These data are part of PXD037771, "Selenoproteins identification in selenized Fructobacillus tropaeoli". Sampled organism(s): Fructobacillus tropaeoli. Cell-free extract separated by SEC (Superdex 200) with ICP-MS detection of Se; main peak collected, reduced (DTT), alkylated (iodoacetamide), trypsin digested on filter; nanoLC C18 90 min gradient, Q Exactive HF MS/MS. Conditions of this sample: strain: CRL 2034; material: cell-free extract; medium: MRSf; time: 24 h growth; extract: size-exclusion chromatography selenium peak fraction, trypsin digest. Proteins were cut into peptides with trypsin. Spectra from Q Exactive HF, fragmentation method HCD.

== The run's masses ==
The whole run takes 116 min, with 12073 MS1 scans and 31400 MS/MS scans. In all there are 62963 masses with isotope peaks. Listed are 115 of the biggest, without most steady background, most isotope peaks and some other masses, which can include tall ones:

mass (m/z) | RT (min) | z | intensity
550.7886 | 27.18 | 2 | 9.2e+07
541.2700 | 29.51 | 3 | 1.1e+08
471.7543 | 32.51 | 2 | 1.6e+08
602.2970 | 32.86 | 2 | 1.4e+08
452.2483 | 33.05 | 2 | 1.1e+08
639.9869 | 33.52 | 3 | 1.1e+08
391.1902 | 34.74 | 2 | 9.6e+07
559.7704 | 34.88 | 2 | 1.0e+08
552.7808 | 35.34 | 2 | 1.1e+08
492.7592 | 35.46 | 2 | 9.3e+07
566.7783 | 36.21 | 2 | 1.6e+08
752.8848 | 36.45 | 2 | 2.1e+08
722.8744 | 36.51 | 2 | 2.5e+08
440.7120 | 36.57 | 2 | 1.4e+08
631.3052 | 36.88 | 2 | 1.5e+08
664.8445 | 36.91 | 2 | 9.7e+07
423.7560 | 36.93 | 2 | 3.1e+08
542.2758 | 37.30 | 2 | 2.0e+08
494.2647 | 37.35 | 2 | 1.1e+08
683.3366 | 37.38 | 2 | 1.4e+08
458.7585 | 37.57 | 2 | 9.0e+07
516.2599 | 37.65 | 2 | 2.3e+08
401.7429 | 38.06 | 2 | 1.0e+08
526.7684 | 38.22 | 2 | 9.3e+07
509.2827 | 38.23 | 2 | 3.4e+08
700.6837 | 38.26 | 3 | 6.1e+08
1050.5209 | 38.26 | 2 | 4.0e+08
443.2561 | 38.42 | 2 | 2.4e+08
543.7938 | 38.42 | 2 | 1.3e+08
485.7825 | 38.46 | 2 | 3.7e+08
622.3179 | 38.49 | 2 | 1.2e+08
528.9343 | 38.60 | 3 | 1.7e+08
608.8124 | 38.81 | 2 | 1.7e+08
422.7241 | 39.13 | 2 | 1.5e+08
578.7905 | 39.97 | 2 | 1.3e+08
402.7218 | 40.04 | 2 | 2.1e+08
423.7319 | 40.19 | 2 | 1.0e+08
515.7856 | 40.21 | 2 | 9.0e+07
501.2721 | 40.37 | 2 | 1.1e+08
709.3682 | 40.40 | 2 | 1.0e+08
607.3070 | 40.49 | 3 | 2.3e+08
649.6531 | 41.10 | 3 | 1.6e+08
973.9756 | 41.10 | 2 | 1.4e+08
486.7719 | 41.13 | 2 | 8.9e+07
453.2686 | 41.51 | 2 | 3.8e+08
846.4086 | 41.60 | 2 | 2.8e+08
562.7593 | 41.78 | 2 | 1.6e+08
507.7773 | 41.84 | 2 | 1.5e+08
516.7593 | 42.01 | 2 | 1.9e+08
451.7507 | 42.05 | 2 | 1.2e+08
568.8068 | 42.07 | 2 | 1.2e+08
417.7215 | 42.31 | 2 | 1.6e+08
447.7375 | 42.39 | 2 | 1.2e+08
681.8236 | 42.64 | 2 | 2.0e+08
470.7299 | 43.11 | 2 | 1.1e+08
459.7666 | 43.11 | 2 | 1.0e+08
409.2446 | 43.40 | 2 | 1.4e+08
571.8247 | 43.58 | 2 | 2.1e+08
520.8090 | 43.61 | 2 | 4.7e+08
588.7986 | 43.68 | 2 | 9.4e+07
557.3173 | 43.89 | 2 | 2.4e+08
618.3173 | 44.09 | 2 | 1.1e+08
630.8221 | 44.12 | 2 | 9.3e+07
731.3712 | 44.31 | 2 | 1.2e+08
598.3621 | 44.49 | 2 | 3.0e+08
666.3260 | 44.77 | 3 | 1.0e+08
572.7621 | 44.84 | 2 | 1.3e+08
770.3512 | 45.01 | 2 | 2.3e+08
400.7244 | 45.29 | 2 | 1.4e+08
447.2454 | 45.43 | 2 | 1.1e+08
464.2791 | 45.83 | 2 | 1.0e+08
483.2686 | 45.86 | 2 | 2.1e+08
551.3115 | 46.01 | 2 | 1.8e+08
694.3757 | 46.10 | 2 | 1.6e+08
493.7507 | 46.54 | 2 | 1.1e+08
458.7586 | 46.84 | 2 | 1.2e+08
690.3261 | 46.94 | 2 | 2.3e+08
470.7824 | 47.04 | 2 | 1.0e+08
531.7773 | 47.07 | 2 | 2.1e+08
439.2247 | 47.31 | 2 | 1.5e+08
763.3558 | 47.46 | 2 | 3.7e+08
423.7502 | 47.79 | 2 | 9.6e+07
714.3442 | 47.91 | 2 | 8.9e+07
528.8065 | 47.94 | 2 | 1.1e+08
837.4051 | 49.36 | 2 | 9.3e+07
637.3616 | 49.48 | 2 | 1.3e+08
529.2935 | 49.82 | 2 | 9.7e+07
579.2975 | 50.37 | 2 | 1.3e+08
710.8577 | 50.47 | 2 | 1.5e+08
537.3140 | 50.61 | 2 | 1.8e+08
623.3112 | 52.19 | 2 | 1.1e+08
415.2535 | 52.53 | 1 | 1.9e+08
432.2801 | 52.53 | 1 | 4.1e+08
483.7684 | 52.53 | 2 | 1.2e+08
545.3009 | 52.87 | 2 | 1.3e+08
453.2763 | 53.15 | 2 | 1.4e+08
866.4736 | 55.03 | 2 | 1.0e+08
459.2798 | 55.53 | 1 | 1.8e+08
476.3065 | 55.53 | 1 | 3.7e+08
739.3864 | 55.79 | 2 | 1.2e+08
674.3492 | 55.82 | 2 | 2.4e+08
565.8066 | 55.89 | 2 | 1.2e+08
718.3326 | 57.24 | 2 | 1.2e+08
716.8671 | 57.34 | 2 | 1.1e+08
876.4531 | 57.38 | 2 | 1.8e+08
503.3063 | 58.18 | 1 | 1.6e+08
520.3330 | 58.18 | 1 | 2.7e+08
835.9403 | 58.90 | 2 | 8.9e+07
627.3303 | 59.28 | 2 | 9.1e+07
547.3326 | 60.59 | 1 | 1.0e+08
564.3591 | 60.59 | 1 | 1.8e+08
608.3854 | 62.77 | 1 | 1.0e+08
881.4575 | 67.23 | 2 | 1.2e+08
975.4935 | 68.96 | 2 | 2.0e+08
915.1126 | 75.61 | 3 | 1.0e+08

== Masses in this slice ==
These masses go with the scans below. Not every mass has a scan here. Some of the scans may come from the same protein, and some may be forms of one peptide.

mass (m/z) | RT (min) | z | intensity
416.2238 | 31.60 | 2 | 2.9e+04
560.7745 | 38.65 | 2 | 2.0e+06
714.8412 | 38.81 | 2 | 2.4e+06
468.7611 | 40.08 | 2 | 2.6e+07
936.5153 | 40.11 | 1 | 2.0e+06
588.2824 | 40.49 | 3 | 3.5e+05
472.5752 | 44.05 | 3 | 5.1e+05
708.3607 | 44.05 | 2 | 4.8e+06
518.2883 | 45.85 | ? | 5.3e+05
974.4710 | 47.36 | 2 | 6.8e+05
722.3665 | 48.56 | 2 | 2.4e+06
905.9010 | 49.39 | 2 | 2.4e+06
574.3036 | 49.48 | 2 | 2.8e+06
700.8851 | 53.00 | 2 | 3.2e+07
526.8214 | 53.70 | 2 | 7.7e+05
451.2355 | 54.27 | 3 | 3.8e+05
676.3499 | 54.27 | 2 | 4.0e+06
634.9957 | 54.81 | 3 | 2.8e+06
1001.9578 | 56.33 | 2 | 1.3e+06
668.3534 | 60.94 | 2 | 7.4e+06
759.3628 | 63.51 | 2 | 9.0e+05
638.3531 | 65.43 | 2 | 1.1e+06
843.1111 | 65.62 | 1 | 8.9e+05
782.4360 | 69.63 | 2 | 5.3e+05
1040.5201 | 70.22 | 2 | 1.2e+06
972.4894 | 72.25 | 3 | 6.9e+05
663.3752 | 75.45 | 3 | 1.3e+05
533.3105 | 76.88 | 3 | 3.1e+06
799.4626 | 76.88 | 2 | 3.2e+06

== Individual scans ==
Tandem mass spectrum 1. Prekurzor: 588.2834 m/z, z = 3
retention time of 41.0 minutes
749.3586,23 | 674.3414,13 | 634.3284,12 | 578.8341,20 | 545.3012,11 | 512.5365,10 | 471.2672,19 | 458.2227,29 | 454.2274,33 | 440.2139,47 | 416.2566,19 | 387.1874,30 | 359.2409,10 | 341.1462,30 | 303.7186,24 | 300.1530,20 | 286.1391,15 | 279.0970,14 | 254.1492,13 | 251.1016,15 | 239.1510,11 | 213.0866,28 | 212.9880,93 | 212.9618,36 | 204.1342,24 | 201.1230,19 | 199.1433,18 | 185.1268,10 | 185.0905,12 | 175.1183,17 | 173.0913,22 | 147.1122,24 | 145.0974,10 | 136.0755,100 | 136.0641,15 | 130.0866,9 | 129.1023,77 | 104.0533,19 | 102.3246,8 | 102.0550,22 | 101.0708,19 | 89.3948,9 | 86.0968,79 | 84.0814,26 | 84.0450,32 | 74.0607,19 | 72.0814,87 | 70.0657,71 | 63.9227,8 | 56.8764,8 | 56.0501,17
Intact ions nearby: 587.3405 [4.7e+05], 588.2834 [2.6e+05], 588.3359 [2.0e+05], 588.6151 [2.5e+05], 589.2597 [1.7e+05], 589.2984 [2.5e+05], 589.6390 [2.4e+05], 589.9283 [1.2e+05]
Explained peaks: 70.0657 [imm(P)], 72.0814 [imm(V)], 84.0450 [imm(E-H2O)], 86.0968 [imm(L/I)], 101.0708 [imm(Q)], 102.0550 [imm(E)], 136.0755 [imm(Y)], 175.1183 [y1], 341.1462 [internal-PDQ], 359.2409 [y3], 416.2566 [y4], 471.2672 [b5], 545.3012 [y5], 634.3284 [b6], 674.3414 [y6], 749.3586 [b7]
Proposed sequence: RGVSAYDPDQEEGAIR (high, 99%)
Protein: RNA methyltransferase (FTRO_0060450, A0A3F3HFX0)

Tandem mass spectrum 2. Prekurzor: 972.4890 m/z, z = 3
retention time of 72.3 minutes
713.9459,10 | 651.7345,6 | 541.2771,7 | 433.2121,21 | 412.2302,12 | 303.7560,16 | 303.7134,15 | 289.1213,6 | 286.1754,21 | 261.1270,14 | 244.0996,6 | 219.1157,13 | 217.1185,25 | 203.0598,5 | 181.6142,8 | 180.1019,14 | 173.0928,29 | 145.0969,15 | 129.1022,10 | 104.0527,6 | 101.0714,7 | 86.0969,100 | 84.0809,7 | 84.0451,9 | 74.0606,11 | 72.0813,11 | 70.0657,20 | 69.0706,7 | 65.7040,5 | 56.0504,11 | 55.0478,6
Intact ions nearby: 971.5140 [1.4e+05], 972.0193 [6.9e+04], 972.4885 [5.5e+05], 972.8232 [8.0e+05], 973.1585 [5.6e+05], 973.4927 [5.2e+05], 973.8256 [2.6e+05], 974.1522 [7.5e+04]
Explained peaks: 72.0813 [imm(V)], 74.0606 [y1++], 84.0451 [imm(E-H2O)], 84.0809 [imm(K-NH3)], 86.0969 [imm(L/I)], 101.0714 [imm(Q)], 104.0527 [imm(M)], 129.1022 [y1-H2O], 145.0969 [a2], 173.0928 [b2], 261.1270 [internal-IM[Oxidation]], 286.1754 [b3], 412.2302 [y4], 433.2121 [b4], 541.2771 [y5]
Proposed sequence: TAIM[Oxidation]VDDMIDTAGTITQGAQLVLEHGAK (low, 50%) or TAIMVDDM[Oxidation]IDTAGTITQGAQLVLEHGAK (very low, 10%) or other (low, 40%)
Protein: Ribose-phosphate pyrophosphokinase (prsA, A0A3F3HGJ3), if the peptide is right

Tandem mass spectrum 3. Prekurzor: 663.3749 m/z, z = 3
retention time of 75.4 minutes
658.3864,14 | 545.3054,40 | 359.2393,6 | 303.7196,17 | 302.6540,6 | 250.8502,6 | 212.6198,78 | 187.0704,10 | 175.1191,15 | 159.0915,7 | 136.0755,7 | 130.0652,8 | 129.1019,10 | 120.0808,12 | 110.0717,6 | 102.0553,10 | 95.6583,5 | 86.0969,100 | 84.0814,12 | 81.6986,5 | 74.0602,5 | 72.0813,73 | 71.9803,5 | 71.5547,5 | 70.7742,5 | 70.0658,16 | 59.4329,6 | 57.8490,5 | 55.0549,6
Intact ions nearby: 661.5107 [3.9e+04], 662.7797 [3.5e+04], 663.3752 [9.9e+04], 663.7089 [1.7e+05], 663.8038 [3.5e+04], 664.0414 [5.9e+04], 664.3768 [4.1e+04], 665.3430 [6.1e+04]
Explained peaks: 72.0813 [imm(V)], 84.0814 [imm(K-NH3)], 86.0969 [imm(L/I)], 102.0553 [imm(E)], 120.0808 [imm(F)], 175.1191 [y1], 187.0704 [internal-GE], 359.2393 [y3], 545.3054 [y5], 658.3864 [y6]
Proposed sequence: FDKLEIVSVGELIGEAIR (low, 60%) or other (low, 40%)
Protein: Ribose-phosphate pyrophosphokinase (prsA, A0A3F3HGJ3), if the peptide is right

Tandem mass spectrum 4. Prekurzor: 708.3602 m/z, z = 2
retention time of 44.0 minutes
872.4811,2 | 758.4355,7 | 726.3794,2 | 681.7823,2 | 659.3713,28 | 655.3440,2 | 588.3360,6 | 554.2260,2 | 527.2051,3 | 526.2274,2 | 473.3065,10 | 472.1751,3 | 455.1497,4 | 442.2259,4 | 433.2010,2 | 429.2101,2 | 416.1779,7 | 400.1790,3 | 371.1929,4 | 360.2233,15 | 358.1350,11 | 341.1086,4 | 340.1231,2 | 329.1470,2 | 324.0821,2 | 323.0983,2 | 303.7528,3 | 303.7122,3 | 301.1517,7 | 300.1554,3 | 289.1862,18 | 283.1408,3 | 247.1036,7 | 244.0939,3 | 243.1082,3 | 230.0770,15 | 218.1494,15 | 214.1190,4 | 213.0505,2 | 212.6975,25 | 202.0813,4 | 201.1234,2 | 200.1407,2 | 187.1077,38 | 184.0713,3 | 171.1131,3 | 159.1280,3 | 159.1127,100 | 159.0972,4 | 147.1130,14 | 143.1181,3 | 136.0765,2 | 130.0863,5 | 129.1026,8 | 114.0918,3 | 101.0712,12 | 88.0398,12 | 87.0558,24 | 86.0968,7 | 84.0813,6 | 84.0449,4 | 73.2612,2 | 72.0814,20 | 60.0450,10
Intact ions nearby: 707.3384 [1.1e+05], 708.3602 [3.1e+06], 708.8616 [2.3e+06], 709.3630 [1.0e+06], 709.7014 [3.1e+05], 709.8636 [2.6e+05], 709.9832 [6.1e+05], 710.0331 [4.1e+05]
Explained peaks: 60.0450 [a1], 72.0814 [imm(V)], 84.0449 [imm(Q-NH3)], 84.0813 [imm(K-NH3)], 86.0968 [imm(L/I)], 87.0558 [imm(N)], 88.0398 [imm(D)], 101.0712 [imm(Q)], 129.1026 [y1-H2O], 130.0863 [y1-NH3], 143.1181 [internal-VA-CO], 147.1130 [y1], 159.1127 [a2], 171.1131 [internal-VA], 187.1077 [b2], 200.1407 [y2-H2O], 201.1234 [y2-NH3], 202.0813 [internal-ND-CO], 214.1190 [internal-VN], 218.1494 [y2], 230.0770 [internal-ND], 243.1082 [internal-QN], 244.0939 [internal-DQ], 283.1408 [b3-H2O], 289.1862 [y3], 300.1554 [internal-ADL], 301.1517 [b3], 329.1470 [internal-VND], 358.1350 [internal-NDQ], 360.2233 [y4], 371.1929 [internal-ADLA], 400.1790 [internal-NVAD], 416.1779 [b4], 472.1751 [internal-NDQN], 473.3065 [y5], 526.2274 [b5-H2O], 527.2051 [b5-NH3], 588.3360 [y6], 659.3713 [y7], 758.4355 [y8], 872.4811 [y9]
Proposed sequence: SVNDQNVADLAAAK (high, 99%)
Protein: Spermidine/putrescine-binding periplasmic protein (PotD) (R53137_KAKDMLNK_01215, A0ABM9MYK9)

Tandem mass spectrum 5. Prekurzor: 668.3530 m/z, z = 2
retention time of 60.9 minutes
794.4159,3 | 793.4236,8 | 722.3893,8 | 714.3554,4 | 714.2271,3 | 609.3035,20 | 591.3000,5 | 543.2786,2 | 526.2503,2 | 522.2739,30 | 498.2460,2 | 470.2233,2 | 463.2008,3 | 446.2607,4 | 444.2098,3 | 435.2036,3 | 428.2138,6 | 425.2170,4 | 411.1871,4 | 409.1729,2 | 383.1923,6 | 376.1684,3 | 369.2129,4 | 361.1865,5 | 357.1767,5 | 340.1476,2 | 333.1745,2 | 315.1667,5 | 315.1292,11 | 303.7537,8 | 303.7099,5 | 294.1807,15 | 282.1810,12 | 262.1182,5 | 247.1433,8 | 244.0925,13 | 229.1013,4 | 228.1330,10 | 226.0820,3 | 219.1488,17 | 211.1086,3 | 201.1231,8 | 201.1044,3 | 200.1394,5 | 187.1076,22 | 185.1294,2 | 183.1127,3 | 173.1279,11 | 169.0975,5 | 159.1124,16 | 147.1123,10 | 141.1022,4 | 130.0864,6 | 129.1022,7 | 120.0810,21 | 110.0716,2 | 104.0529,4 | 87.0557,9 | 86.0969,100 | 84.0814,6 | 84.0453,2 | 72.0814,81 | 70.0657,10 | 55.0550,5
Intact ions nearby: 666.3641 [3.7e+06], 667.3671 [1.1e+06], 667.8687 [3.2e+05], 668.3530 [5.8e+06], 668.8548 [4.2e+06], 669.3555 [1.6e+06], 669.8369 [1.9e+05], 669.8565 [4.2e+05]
Explained peaks: 70.0657 [imm(P)], 72.0814 [imm(V)], 84.0453 [imm(E-H2O)], 84.0814 [imm(K-NH3)], 86.0969 [imm(L/I)], 87.0557 [imm(N)], 104.0529 [imm(M)], 120.0810 [imm(F)], 129.1022 [y1-H2O], 130.0864 [y1-NH3], 147.1123 [y1], 159.1124 [a2], 169.0975 [b2-H2O], 173.1279 [internal-SL-CO], 183.1127 [internal-SL-H2O], 185.1294 [internal-AI], 187.1076 [b2], 200.1394 [internal-LN-CO], 201.1044 [internal-PM-CO], 201.1231 [internal-SL], 226.0820 [internal-NE-H2O], 228.1330 [internal-LN], 229.1013 [internal-PM], 244.0925 [internal-NE], 282.1810 [b3-H2O], 294.1807 [y2], 315.1292 [internal-NEA], 315.1667 [internal-SLN], 357.1767 [internal-LNE], 369.2129 [internal-AISP], 376.1684 [internal-PMF], 425.2170 [y3], 428.2138 [internal-LNEA], 444.2098 [internal-SLNE], 463.2008 [internal-SPMF], 522.2739 [y4], 526.2503 [b5-NH3], 543.2786 [b5], 591.3000 [y5-H2O], 609.3035 [y5], 722.3893 [y6], 793.4236 [y7]
Proposed sequence: VSLNEAISPMFK (high, 99%)
Protein: Ribose-phosphate pyrophosphokinase (prsA, A0A3F3HGJ3)

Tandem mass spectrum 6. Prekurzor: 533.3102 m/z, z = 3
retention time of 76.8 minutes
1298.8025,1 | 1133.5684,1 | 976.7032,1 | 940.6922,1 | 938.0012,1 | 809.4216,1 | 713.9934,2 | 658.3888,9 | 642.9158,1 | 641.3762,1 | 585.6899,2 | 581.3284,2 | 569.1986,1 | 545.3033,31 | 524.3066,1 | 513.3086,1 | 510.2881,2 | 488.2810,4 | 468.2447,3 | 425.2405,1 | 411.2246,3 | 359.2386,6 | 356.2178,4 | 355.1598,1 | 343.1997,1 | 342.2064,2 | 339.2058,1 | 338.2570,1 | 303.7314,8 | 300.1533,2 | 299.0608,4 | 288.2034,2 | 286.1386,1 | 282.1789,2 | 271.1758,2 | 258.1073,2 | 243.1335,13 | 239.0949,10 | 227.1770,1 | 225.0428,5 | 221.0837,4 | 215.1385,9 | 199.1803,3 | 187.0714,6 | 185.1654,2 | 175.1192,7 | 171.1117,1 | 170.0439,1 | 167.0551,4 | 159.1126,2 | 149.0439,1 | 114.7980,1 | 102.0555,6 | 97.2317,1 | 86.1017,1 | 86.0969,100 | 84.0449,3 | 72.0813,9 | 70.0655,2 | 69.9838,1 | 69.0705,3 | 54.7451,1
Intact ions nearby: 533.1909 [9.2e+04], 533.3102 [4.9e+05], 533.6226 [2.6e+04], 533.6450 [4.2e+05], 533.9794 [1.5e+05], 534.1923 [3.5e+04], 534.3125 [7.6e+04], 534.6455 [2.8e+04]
Explained peaks: 72.0813 [imm(V)], 84.0449 [imm(E-H2O)], 86.0969 [imm(L/I)], 102.0555 [imm(E)], 171.1117 [internal-IG], 175.1192 [y1], 187.0714 [internal-GE], 199.1803 [internal-LI-CO], 215.1385 [a2], 227.1770 [internal-LI], 243.1335 [b2], 258.1073 [internal-GEA], 271.1758 [y2-NH3], 286.1386 [internal-VGE], 288.2034 [y2], 300.1533 [internal-GEL], 343.1997 [internal-VSVG], 356.2178 [b3], 359.2386 [y3], 488.2810 [y4], 524.3066 [b5-H2O], 545.3033 [y5], 641.3762 [b6], 658.3888 [y6]
Proposed sequence: LEIVSVGELIGEAIR (high, 99%)
Protein: Ribose-phosphate pyrophosphokinase (prsA, A0A3F3HGJ3)

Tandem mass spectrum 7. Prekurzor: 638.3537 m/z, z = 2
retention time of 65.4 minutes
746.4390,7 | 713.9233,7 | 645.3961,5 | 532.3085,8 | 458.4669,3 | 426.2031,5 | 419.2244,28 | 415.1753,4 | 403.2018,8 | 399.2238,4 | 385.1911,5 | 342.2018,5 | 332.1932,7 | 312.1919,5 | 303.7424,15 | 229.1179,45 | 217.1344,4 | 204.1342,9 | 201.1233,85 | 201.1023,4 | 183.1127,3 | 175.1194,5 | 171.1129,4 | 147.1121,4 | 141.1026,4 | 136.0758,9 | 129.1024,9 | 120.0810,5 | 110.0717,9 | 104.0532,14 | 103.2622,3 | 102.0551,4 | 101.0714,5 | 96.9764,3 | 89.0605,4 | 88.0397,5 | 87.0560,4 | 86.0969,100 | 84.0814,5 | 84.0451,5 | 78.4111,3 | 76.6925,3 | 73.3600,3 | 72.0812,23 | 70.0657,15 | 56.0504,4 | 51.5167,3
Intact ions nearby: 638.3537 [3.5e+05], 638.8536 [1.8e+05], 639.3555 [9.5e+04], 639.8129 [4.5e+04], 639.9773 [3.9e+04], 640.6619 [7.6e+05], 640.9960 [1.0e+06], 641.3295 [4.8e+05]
Explained peaks: 84.0451 [imm(Q-NH3)], 84.0814 [imm(K-NH3)], 86.0969 [imm(L/I)], 88.0397 [a1], 101.0714 [imm(Q)], 104.0532 [imm(M)], 129.1024 [y1-H2O], 147.1121 [y1], 171.1129 [internal-LG], 201.1233 [a2], 204.1342 [y2], 229.1179 [b2], 332.1932 [y3], 342.2018 [b3], 399.2238 [b4], 403.2018 [internal-LGMT], 419.2244 [y4], 532.3085 [y5], 645.3961 [y6], 746.4390 [y7]
Proposed sequence: DILGMTLISQGK (high, 99%)
Protein: Spermidine/putrescine-binding periplasmic protein (PotD) (R53137_KAKDMLNK_01215, A0ABM9MYK9)

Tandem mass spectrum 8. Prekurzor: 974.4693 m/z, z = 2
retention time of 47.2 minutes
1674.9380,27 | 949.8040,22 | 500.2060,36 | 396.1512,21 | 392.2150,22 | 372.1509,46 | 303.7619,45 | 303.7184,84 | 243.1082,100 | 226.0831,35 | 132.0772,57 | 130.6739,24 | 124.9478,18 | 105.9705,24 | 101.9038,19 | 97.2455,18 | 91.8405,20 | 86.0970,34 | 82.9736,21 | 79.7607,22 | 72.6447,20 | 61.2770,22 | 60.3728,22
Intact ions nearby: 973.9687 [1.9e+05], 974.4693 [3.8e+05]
Explained peaks: 86.0970 [imm(L/I)], 226.0831 [b2-NH3], 243.1082 [b2], 372.1509 [b3], 500.2060 [b4]
Proposed sequence: NQEQVALQTVDDDATTAK selected as M+1 (low, 60%) or other (low, 40%)
Protein: Uncharacterized protein (FTRO_0010580, A0A3F3GW52), if the peptide is right

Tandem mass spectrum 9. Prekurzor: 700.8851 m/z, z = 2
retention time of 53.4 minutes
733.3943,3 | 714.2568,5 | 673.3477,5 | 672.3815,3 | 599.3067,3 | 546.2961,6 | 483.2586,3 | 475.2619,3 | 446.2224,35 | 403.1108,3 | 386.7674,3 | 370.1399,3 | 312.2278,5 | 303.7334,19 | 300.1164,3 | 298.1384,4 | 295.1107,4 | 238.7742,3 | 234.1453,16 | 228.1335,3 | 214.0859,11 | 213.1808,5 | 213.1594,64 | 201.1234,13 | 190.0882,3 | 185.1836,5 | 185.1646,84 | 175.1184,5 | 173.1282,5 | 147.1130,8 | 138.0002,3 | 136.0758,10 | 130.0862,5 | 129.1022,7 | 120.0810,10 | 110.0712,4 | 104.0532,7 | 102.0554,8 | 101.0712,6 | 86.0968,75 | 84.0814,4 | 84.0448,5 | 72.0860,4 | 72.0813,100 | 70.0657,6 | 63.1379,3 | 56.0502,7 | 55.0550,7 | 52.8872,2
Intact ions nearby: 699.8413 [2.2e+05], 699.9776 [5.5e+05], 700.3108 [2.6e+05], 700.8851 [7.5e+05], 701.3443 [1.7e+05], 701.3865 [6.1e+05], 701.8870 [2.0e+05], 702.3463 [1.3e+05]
Explained peaks: 70.0657 [imm(P)], 72.0813 [imm(V)], 84.0814 [imm(K-NH3)], 86.0968 [imm(L/I)], 129.1022 [y1-H2O], 130.0862 [y1-NH3], 147.1130 [y1], 173.1282 [internal-VT-CO], 185.1646 [a2], 201.1234 [internal-VT], 213.1594 [b2], 228.1335 [internal-IN], 234.1453 [y2], 300.1164 [internal-PDS], 312.2278 [b3], 446.2224 [y4], 673.3477 [y6]
Proposed sequence: VIVTDSINLPDSK (high, 99%)
Protein: Ribose-phosphate pyrophosphokinase (prsA, A0A3F3HGJ3)

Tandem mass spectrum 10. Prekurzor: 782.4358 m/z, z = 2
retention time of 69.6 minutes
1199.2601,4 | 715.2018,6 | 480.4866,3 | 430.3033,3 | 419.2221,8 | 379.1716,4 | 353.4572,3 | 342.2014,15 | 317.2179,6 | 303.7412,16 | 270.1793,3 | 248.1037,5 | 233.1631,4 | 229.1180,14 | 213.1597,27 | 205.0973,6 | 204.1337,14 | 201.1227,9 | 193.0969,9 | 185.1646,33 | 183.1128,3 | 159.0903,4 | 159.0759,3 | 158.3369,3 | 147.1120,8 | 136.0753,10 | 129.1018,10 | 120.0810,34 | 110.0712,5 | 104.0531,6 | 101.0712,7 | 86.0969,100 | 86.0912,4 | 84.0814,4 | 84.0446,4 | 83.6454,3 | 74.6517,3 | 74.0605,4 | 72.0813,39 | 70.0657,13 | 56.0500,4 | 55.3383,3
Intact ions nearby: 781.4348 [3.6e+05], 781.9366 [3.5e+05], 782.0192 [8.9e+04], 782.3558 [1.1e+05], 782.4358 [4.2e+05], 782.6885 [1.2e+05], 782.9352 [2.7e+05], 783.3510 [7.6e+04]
Explained peaks: 72.0813 [imm(V)], 74.0605 [imm(T)], 84.0446 [imm(E-H2O)], 84.0814 [imm(K-NH3)], 86.0969 [imm(L/I)], 120.0810 [imm(F)], 129.1018 [y1-H2O], 147.1120 [y1], 159.0759 [internal-SA], 185.1646 [a2], 204.1337 [y2], 205.0973 [internal-FG], 213.1597 [b2], 317.2179 [y3], 430.3033 [y4]
Proposed sequence: VLFGSATIEDTLLGK (fairly high, 90%)
Protein: RNA methyltransferase (FTRO_0060450, A0A3F3HFX0)

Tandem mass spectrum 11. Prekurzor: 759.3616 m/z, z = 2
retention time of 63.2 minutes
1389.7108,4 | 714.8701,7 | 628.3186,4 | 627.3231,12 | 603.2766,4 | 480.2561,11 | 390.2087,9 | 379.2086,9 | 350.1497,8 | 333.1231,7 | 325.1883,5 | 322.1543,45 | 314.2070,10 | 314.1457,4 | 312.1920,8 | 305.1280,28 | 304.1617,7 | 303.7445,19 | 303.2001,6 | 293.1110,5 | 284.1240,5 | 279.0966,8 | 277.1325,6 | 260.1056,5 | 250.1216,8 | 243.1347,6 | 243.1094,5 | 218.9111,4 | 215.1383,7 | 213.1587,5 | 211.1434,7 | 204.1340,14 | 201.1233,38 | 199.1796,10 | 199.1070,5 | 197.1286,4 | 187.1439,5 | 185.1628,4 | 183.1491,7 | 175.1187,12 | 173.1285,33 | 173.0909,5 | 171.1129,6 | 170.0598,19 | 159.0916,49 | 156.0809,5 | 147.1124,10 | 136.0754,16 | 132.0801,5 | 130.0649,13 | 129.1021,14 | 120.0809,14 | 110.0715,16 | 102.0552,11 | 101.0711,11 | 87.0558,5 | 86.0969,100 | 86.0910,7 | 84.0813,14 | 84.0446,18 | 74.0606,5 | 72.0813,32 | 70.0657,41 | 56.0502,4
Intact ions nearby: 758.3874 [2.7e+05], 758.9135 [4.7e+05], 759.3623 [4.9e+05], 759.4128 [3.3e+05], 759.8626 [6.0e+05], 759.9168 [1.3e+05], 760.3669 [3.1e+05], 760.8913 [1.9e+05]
Explained peaks: no ion series assigned
Proposed sequence: not identified

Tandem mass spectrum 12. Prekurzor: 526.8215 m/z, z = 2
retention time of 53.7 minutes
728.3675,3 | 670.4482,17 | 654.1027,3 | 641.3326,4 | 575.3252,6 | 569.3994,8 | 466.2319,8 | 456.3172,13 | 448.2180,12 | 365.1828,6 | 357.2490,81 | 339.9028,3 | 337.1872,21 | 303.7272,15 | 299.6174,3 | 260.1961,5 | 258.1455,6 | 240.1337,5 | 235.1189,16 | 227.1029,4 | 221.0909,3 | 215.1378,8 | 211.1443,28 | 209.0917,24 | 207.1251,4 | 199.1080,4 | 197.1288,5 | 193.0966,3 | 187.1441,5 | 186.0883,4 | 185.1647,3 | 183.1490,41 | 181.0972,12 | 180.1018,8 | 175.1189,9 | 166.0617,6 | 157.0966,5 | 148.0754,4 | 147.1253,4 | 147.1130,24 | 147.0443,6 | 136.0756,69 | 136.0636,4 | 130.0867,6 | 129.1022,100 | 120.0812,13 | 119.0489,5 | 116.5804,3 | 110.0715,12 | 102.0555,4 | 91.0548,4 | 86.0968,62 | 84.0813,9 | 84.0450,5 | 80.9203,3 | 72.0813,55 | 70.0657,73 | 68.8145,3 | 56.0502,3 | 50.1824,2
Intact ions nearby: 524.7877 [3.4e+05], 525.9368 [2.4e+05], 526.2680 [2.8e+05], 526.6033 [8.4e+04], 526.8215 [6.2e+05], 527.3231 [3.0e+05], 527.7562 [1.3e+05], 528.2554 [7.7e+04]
Explained peaks: 70.0657 [imm(P)], 72.0813 [imm(V)], 84.0450 [imm(E-H2O)], 84.0813 [imm(K-NH3)], 86.0968 [imm(L/I)], 102.0555 [a1], 129.1022 [y1-H2O], 130.0867 [y1-NH3], 147.1130 [y1], 157.0966 [internal-GV], 183.1490 [internal-PL-CO], 187.1441 [internal-TI-CO], 197.1288 [internal-VP], 199.1080 [a2], 209.0917 [b2-H2O], 211.1443 [internal-PL], 215.1378 [internal-TI], 227.1029 [b2], 240.1337 [internal-GVT-H2O], 258.1455 [internal-GVT], 260.1961 [y2], 357.2490 [y3], 365.1828 [b4-H2O], 456.3172 [y4], 466.2319 [b5-H2O], 569.3994 [y5], 670.4482 [y6]
Proposed sequence: EPGVTIVPLK (high, 99%)
Protein: SsrA-binding protein (smpB, A0A3F3HBS5)

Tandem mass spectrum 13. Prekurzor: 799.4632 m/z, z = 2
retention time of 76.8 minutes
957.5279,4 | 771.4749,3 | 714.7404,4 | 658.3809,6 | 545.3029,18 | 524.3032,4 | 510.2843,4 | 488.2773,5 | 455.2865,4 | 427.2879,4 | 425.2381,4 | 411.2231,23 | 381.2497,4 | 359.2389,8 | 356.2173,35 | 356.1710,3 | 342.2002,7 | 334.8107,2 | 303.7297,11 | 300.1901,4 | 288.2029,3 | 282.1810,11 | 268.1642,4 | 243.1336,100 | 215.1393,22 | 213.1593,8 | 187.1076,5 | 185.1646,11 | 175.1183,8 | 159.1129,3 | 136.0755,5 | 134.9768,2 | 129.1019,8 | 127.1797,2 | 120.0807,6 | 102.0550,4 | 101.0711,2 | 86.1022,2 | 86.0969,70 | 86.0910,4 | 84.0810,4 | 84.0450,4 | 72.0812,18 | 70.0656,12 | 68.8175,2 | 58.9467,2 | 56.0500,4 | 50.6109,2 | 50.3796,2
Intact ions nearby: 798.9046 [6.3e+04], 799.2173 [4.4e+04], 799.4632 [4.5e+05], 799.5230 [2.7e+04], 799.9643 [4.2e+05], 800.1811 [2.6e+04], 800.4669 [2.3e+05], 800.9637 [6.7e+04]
The same neutral mass as scan 6, at another charge and at about the same time. Recurring here: that scan's b2, b3, y1, y2, y3, y4, y5 and y6.
Explained peaks: 72.0812 [imm(V)], 84.0450 [imm(E-H2O)], 86.0969 [imm(L/I)], 102.0550 [imm(E)], 159.1129 [internal-VS-CO], 175.1183 [y1], 185.1646 [internal-IV-CO], 187.1076 [internal-VS], 213.1593 [internal-IV], 215.1393 [a2], 243.1336 [b2], 282.1810 [internal-IVS-H2O], 288.2029 [y2], 300.1901 [internal-IVS], 342.2002 [internal-EIV], 356.2173 [b3], 359.2389 [y3], 427.2879 [a4], 455.2865 [b4], 488.2773 [y4], 524.3032 [b5-H2O], 545.3029 [y5], 658.3809 [y6], 771.4749 [y7], 957.5279 [y9]
Proposed sequence: LEIVSVGELIGEAIR (high, 99%)
Protein: Ribose-phosphate pyrophosphokinase (prsA, A0A3F3HGJ3)

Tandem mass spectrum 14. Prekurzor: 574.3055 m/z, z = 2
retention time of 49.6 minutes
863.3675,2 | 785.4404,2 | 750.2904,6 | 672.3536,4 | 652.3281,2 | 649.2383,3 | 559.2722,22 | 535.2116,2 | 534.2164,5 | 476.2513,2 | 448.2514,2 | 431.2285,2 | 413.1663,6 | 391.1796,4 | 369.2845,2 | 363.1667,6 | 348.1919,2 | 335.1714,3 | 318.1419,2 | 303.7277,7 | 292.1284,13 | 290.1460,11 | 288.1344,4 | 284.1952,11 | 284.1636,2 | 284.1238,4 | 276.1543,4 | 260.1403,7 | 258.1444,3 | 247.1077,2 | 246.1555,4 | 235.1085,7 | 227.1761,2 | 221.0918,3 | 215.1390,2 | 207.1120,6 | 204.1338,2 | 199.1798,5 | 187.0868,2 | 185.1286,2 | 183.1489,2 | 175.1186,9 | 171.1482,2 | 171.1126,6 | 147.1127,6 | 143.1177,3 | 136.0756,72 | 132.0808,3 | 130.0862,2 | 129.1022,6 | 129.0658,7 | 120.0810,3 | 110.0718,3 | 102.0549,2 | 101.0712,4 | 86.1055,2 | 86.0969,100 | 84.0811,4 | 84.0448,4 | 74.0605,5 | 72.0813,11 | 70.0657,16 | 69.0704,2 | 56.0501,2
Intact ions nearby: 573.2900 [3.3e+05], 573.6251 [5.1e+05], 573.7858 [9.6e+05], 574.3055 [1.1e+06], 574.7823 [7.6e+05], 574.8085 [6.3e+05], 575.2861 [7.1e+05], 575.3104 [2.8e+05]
Explained peaks: 70.0657 [imm(P)], 84.0448 [imm(E-H2O)], 84.0811 [imm(K-NH3)], 86.0969 [imm(L/I)], 101.0712 [a2], 102.0549 [imm(E)], 129.0658 [b2], 129.1022 [y1-H2O], 130.0862 [y1-NH3], 136.0756 [imm(Y)], 147.1127 [y1], 185.1286 [internal-AL], 199.1798 [internal-LL-CO], 207.1120 [internal-AY-CO], 227.1761 [internal-LL], 235.1085 [internal-AY], 258.1444 [y2-H2O], 276.1543 [y2], 284.1238 [internal-PAD], 292.1284 [b3], 335.1714 [a4], 348.1919 [internal-YAL], 363.1667 [b4], 391.1796 [y3], 413.1663 [internal-PADE], 476.2513 [b5], 559.2722 [y5], 672.3536 [y6], 785.4404 [y7]
Proposed sequence: GAYALLPADEK (high, 99%)
Protein: Spermidine/putrescine-binding periplasmic protein (PotD) (R53137_KAKDMLNK_01215, A0ABM9MYK9)
Likely co-fragmented peptide: LGILTDEDDR/2 at m/z 573.79, with 171.1126 [b2], 175.1186 [y1], 284.1952 [b3], 290.1460 [y2], 534.2164 [y4], 649.2383 [y5], 750.2904 [y6]

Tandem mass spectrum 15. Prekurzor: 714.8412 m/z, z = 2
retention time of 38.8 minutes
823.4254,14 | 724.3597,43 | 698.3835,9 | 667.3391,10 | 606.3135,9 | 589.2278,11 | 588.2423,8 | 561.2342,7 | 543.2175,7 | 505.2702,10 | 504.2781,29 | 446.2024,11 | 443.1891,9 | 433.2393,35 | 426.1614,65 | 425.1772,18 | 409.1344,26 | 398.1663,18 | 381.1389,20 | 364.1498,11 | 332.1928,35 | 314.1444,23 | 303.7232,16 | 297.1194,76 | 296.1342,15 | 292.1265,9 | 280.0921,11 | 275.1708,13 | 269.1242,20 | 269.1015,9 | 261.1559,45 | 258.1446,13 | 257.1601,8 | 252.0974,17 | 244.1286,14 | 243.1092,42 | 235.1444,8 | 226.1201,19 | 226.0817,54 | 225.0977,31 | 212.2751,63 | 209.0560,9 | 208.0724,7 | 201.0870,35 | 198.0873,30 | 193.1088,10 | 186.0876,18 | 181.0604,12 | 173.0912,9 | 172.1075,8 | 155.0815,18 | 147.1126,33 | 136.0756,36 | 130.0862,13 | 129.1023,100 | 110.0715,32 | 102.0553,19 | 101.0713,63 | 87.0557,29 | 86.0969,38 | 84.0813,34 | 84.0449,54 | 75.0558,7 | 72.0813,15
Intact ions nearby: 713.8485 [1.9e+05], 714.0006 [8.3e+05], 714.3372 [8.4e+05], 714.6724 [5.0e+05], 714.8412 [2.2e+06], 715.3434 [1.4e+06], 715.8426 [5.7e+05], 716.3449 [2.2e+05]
Explained peaks: 72.0813 [imm(V)], 84.0449 [imm(E-H2O)], 84.0813 [imm(K-NH3)], 87.0557 [imm(N)], 101.0713 [a1], 102.0553 [imm(E)], 129.1023 [y1-H2O], 130.0862 [y1-NH3], 136.0756 [imm(Y)], 147.1126 [y1], 155.0815 [internal-AT-H2O], 173.0912 [internal-AT], 186.0876 [internal-NA], 201.0870 [internal-AE], 225.0977 [b2-H2O], 226.0817 [b2-NH3], 243.1092 [b2], 244.1286 [y2-NH3], 261.1559 [y2], 292.1265 [internal-GYA], 296.1342 [b3-H2O], 297.1194 [b3-NH3], 314.1444 [b3], 332.1928 [y3], 364.1498 [internal-AEY], 425.1772 [b4-H2O], 426.1614 [b4-NH3], 433.2393 [y4], 443.1891 [b4], 504.2781 [y5], 588.2423 [b5-H2O], 589.2278 [b5-NH3], 667.3391 [y6], 724.3597 [y7], 823.4254 [y8]
Proposed sequence: QNAEYVGYATANK (high, 99%)
Protein: Spermidine/putrescine-binding periplasmic protein (PotD) (R53137_KAKDMLNK_01215, A0ABM9MYK9)

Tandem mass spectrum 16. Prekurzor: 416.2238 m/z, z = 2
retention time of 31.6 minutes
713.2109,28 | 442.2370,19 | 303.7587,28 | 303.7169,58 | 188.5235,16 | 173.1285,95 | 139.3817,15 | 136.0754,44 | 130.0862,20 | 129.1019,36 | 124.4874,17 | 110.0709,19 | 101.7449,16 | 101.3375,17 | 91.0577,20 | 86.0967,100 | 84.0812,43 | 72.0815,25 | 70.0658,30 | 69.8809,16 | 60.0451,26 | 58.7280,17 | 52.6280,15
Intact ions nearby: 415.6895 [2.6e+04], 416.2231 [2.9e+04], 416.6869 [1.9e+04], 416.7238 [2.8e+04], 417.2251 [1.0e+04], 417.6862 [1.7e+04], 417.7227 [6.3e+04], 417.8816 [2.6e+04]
Explained peaks: no ion series assigned
Proposed sequence: unknown

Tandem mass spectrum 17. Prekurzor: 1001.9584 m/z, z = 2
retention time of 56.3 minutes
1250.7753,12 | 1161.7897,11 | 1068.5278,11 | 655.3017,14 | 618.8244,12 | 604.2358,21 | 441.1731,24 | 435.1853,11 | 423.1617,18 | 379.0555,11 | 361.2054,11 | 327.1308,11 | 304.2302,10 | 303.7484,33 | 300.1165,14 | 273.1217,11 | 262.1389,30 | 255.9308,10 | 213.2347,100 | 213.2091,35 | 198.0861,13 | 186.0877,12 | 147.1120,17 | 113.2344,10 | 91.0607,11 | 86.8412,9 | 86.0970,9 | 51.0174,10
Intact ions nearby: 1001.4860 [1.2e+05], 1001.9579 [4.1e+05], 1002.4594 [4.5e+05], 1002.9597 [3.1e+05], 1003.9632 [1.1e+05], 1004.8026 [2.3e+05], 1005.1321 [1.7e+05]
Explained peaks: 86.0970 [imm(L/I)], 147.1120 [y1], 186.0877 [b2], 262.1389 [y2], 300.1165 [internal-PSD], 327.1308 [b4-NH3], 361.2054 [y3], 441.1731 [b5-NH3], 604.2358 [b6-NH3], 655.3017 [y5]
Proposed sequence: QGGTNYDLTVPSDYMVDK (fairly high, 90%)
Protein: Spermidine/putrescine-binding periplasmic protein (PotD) (R53137_KAKDMLNK_01215, A0ABM9MYK9)

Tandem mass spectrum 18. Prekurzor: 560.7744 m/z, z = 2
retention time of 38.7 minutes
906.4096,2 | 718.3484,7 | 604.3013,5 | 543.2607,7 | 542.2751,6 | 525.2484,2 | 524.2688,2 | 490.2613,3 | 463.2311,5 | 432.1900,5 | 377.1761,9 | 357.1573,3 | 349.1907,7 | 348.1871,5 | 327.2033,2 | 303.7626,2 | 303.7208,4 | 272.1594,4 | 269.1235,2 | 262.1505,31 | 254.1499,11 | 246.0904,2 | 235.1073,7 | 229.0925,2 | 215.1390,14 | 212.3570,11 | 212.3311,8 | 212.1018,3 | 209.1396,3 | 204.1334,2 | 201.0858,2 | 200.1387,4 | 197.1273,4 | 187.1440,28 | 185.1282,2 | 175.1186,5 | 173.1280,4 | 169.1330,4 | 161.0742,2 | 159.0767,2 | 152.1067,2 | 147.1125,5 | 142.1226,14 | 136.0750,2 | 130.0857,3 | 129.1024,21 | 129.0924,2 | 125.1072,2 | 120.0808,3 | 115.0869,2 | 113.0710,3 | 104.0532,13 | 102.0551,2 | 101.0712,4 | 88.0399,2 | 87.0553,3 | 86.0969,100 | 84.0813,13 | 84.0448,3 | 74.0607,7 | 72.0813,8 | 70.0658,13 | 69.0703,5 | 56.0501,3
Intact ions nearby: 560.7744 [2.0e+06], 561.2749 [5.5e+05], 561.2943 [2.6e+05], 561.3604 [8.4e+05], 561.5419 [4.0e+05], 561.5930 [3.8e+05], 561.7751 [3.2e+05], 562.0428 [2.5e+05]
Explained peaks: 74.0607 [imm(T)], 86.0969 [imm(L/I)], 87.0553 [imm(N)], 88.0399 [imm(D)], 104.0532 [imm(M)], 159.0767 [internal-TG], 175.1186 [y1], 187.1440 [a2], 197.1273 [b2-H2O], 215.1390 [b2], 229.0925 [internal-NN], 246.0904 [internal-MN], 254.1499 [b3-H2O], 262.1505 [y2], 272.1594 [b3], 377.1761 [y3], 490.2613 [y4], 604.3013 [y5], 718.3484 [y6], 906.4096 [y8]
Proposed sequence: ITGMNNIDSR (high, 99%)
Protein: Spermidine/putrescine-binding periplasmic protein (PotD) (R53137_KAKDMLNK_01215, A0ABM9MYK9)

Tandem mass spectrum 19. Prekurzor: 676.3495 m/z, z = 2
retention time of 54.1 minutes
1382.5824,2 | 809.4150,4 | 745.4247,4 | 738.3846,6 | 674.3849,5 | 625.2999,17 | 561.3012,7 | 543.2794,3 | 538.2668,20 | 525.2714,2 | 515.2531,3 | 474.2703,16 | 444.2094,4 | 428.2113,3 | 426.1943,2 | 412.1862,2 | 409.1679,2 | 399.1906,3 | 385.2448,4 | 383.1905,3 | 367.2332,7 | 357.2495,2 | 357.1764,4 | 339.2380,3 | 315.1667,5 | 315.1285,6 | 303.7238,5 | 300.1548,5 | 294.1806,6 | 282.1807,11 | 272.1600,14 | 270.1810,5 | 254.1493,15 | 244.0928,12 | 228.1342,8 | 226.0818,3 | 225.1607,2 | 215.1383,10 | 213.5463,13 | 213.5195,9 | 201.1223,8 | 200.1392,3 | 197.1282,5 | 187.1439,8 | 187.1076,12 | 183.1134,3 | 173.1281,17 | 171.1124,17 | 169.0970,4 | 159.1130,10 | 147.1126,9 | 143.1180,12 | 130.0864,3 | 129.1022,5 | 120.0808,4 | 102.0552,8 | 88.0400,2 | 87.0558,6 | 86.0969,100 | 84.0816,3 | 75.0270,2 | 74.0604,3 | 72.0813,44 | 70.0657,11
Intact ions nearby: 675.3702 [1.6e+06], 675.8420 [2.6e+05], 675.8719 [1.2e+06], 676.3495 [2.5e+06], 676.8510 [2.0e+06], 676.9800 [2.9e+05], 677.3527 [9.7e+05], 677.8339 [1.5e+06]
Compared with scan 5, this peptide measures about 15.99 Da heavier. The peaks in common include that scan's b2, b5, y1 and y2. Shifted by that mass: scan 5's y4 to 538.2668, y5 to 625.2999, y6 to 738.3846, y7 to 809.4150.
Explained peaks: 70.0657 [imm(P)], 72.0813 [imm(V)], 84.0816 [imm(K-NH3)], 86.0969 [imm(L/I)], 87.0558 [imm(N)], 102.0552 [imm(E)], 120.0808 [imm(F)], 129.1022 [y1-H2O], 130.0864 [y1-NH3], 147.1126 [y1], 159.1130 [a2], 169.0970 [b2-H2O], 173.1281 [internal-SL-CO], 183.1134 [internal-SL-H2O], 187.1076 [b2], 200.1392 [internal-LN-CO], 201.1223 [internal-SL], 226.0818 [internal-NE-H2O], 228.1342 [internal-LN], 244.0928 [internal-NE], 254.1493 [internal-AIS-H2O], 272.1600 [internal-AIS], 282.1807 [b3-H2O], 294.1806 [y2], 315.1285 [internal-NEA], 315.1667 [internal-SLN], 357.1764 [internal-LNE], 428.2113 [internal-LNEA], 444.2094 [internal-SLNE], 474.2703 [y4-CH4SO], 525.2714 [b5-H2O], 538.2668 [y4], 543.2794 [b5], 561.3012 [y5-CH4SO], 625.2999 [y5], 674.3849 [y6-CH4SO], 738.3846 [y6], 745.4247 [y7-CH4SO], 809.4150 [y7]
Proposed sequence: VSLNEAISPM[Oxidation]FK (high, 99%)
Protein: Ribose-phosphate pyrophosphokinase (prsA, A0A3F3HGJ3)

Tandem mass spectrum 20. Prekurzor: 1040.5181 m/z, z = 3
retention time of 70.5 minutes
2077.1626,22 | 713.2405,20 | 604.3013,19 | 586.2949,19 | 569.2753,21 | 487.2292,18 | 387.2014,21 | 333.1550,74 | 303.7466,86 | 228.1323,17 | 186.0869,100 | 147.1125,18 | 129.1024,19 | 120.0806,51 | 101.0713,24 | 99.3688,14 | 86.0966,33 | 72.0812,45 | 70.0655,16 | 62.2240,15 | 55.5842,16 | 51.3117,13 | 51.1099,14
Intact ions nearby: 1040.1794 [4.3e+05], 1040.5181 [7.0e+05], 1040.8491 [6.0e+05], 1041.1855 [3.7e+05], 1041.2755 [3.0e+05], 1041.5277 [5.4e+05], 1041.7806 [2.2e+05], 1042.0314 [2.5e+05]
Explained peaks: 72.0812 [imm(V)], 86.0966 [imm(L/I)], 101.0713 [imm(Q)], 120.0806 [imm(F)], 129.1024 [y1-H2O], 147.1125 [y1], 186.0869 [b2], 228.1323 [internal-VQ], 333.1550 [b3], 586.2949 [b6-H2O], 604.3013 [b6]
Proposed sequence: ANFVTAVQAAQSADEMNQALADFHTNLIK selected as M+1 (low, 60%) or other (low, 40%)
Protein: Cell surface protein (FTRO_0010630, A0A3F3H751), if the peptide is right

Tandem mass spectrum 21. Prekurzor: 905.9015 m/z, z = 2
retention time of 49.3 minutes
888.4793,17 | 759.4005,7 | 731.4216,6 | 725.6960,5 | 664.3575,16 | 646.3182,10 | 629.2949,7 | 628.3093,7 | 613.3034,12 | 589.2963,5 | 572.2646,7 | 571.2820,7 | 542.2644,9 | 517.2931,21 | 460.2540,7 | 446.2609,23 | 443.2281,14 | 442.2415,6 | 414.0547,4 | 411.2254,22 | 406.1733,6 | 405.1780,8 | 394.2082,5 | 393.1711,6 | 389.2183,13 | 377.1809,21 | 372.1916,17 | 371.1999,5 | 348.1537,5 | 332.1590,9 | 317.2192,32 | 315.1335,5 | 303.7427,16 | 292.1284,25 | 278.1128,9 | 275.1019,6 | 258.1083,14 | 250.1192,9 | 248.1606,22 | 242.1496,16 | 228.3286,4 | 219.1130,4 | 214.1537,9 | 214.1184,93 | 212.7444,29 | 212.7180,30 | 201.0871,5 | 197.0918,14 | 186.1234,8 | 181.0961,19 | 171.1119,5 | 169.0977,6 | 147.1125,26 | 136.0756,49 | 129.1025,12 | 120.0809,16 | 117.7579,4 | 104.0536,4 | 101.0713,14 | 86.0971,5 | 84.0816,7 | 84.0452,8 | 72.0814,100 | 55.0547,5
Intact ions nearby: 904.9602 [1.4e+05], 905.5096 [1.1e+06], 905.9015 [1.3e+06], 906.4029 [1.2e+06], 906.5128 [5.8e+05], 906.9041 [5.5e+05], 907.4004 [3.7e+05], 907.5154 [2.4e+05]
Explained peaks: 72.0814 [imm(V)], 84.0452 [imm(E-H2O)], 84.0816 [imm(K-NH3)], 101.0713 [imm(Q)], 104.0536 [imm(M)], 120.0809 [imm(F)], 129.1025 [y1-H2O], 136.0756 [imm(Y)], 147.1125 [y1], 186.1234 [a2], 197.0918 [b2-NH3], 201.0871 [internal-EA], 214.1184 [b2], 248.1606 [y2], 250.1192 [internal-NY-CO], 278.1128 [internal-NY], 292.1284 [internal-YQ], 377.1809 [b3], 406.1733 [internal-NYQ], 411.2254 [y3], 542.2644 [y4], 613.3034 [y5]
Proposed sequence: VNYQTFDSNEAMYTK (high, 99%)
Protein: Spermidine/putrescine-binding periplasmic protein (PotD) (R53137_KAKDMLNK_01215, A0ABM9MYK9)

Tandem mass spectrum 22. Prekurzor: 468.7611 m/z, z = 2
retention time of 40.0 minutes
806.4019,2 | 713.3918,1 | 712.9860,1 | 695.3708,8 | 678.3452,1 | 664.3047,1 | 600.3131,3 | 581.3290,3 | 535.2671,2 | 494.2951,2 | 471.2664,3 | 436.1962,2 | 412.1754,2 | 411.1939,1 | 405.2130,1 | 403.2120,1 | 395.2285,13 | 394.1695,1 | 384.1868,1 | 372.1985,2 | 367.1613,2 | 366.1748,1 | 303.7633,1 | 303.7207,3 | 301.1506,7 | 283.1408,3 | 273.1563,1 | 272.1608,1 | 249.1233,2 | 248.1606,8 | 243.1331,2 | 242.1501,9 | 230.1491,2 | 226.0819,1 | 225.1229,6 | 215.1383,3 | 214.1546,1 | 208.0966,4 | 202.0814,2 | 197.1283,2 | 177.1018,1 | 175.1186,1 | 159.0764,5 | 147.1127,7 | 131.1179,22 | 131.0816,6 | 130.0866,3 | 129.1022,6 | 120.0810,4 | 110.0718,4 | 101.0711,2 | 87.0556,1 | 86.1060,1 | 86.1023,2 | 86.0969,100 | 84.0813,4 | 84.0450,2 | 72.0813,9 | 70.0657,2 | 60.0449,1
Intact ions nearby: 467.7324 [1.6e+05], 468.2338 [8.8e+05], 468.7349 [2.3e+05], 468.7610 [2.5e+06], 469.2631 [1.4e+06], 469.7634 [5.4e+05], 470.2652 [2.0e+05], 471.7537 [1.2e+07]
Explained peaks: 60.0449 [imm(S)], 72.0813 [imm(V)], 84.0450 [imm(Q-NH3)], 84.0813 [imm(K-NH3)], 86.0969 [imm(L/I)], 87.0556 [imm(N)], 101.0711 [imm(Q)], 120.0810 [imm(F)], 129.1022 [y1-H2O], 130.0866 [y1-NH3], 147.1127 [y1], 202.0814 [internal-NS], 214.1546 [a2], 225.1229 [b2-NH3], 230.1491 [y2-H2O], 242.1501 [b2], 248.1606 [y2], 249.1233 [internal-FT], 283.1408 [internal-NSV-H2O], 301.1506 [internal-NSV], 395.2285 [y3], 403.2120 [y7-H2O++], 494.2951 [y4], 581.3290 [y5], 678.3452 [y6-NH3], 695.3708 [y6], 806.4019 [y7-NH3]
Proposed sequence: LQNSVFTK (high, 99%)
Protein: Ribose-phosphate pyrophosphokinase (prsA, A0A3F3HGJ3)
Likely co-fragmented peptide: SALEVNM[Oxidation]R/2 at m/z 468.23, with 159.0764 [b2], 175.1186 [y1], 272.1608 [b3], 436.1962 [y3], 535.2671 [y4], 664.3047 [y5]

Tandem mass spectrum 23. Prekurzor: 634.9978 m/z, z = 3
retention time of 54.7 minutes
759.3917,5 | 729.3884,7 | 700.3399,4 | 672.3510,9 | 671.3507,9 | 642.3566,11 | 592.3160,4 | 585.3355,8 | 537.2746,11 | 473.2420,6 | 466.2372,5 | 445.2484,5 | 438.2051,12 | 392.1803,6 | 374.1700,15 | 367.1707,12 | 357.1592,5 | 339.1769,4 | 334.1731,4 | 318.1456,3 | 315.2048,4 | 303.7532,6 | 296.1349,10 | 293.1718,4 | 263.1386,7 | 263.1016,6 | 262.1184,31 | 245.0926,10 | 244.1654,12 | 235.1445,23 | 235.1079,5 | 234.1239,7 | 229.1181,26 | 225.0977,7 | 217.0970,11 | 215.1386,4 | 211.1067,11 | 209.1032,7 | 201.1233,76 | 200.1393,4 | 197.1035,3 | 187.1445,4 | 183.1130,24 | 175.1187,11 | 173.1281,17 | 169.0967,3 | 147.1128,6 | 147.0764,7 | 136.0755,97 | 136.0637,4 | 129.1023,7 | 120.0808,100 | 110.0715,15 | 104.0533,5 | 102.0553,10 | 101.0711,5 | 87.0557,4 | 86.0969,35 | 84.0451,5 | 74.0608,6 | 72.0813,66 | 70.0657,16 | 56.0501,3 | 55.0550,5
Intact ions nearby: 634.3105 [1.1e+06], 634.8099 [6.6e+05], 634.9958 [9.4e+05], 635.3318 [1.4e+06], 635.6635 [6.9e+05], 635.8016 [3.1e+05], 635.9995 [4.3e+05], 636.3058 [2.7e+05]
Explained peaks: 70.0657 [imm(P)], 72.0813 [imm(V)], 84.0451 [imm(E-H2O)], 86.0969 [imm(L/I)], 102.0553 [a1], 110.0715 [imm(H)], 120.0808 [imm(F)], 136.0755 [imm(Y)], 169.0967 [internal-PA], 175.1187 [y1], 197.1035 [internal-SH-CO], 201.1233 [a2], 209.1032 [internal-HA], 211.1067 [b2-H2O], 217.0970 [internal-FS-H2O], 225.0977 [internal-SH], 229.1181 [b2], 235.1079 [internal-FS], 235.1445 [internal-VY-CO], 263.1386 [internal-VY], 293.1718 [y5++], 296.1349 [internal-ASH], 334.1731 [internal-YVA], 367.1707 [internal-AASH], 374.1700 [b3-H2O], 392.1803 [b3], 473.2420 [b4-H2O], 585.3355 [y5], 592.3160 [y11++], 642.3566 [y6], 671.3507 [y13++], 729.3884 [y7]
Proposed sequence: EVYVAASHAVFSGPALER (fairly high, 90%)
Protein: Ribose-phosphate pyrophosphokinase (prsA, A0A3F3HGJ3)

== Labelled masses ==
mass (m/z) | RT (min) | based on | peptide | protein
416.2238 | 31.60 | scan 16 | no label | -
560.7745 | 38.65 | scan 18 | ITGMNNIDSR | Spermidine/putrescine-binding periplasmic protein (PotD) (A0ABM9MYK9)
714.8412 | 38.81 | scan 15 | QNAEYVGYATANK | Spermidine/putrescine-binding periplasmic protein (PotD) (A0ABM9MYK9)
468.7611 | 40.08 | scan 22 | LQNSVFTK | prsA
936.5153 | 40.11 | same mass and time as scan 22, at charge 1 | LQNSVFTK | prsA
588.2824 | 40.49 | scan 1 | RGVSAYDPDQEEGAIR | RNA methyltransferase (A0A3F3HFX0)
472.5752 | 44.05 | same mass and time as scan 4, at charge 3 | SVNDQNVADLAAAK | Spermidine/putrescine-binding periplasmic protein (PotD) (A0ABM9MYK9)
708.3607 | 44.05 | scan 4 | SVNDQNVADLAAAK | Spermidine/putrescine-binding periplasmic protein (PotD) (A0ABM9MYK9)
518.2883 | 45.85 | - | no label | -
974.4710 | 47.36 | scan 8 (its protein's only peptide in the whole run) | NQEQVALQTVDDDATTAK selected as M+1 (uncertain) | Uncharacterized protein (A0A3F3GW52), if the peptide is right (rests on one peptide)
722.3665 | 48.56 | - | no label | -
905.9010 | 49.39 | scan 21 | VNYQTFDSNEAMYTK | Spermidine/putrescine-binding periplasmic protein (PotD) (A0ABM9MYK9)
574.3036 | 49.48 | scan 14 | GAYALLPADEK | Spermidine/putrescine-binding periplasmic protein (PotD) (A0ABM9MYK9)
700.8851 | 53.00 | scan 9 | VIVTDSINLPDSK | prsA
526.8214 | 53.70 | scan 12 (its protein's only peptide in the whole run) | EPGVTIVPLK | smpB (rests on one peptide)
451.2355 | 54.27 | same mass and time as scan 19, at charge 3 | VSLNEAISPM[Oxidation]FK | prsA
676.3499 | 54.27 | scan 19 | VSLNEAISPM[Oxidation]FK | prsA
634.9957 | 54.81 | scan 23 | EVYVAASHAVFSGPALER | prsA
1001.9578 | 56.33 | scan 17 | QGGTNYDLTVPSDYMVDK | Spermidine/putrescine-binding periplasmic protein (PotD) (A0ABM9MYK9)
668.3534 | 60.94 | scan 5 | VSLNEAISPMFK | prsA
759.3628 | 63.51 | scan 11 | no label | -
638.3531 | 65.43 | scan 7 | DILGMTLISQGK | Spermidine/putrescine-binding periplasmic protein (PotD) (A0ABM9MYK9)
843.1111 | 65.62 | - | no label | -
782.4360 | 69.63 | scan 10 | VLFGSATIEDTLLGK | RNA methyltransferase (A0A3F3HFX0)
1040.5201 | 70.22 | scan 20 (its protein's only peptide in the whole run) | ANFVTAVQAAQSADEMNQALADFHTNLIK selected as M+1 (uncertain) | Cell surface protein (A0A3F3H751), if the peptide is right (rests on one peptide)
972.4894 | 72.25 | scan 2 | TAIM[Oxidation]VDDMIDTAGTITQGAQLVLEHGAK (uncertain) | prsA, if the peptide is right
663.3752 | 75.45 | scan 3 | FDKLEIVSVGELIGEAIR (uncertain) | prsA, if the peptide is right
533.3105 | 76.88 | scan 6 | LEIVSVGELIGEAIR | prsA
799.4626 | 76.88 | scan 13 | LEIVSVGELIGEAIR | prsA

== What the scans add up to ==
- Scans 1 and 10: 2 peptides of RNA methyltransferase (FTRO_0060450, A0A3F3HFX0). These scans cover residues 188-203 and 266-280 of its 462 residues.
- Scans 4, 7, 14, 15, 17, 18 and 21: 7 peptides of Spermidine/putrescine-binding periplasmic protein (PotD) (R53137_KAKDMLNK_01215, A0ABM9MYK9). These scans cover residues 64-78, 81-98, 113-122, 180-205 and 295-318 of its 360 residues.
- Scans 5, 6, 9, 13, 19, 22 and 23: 5 peptides of Ribose-phosphate pyrophosphokinase (prsA, A0A3F3HGJ3). These scans cover residues 248-286, 291-305 and 307-318 of its 329 residues. Scans 2 and 3 may belong here too.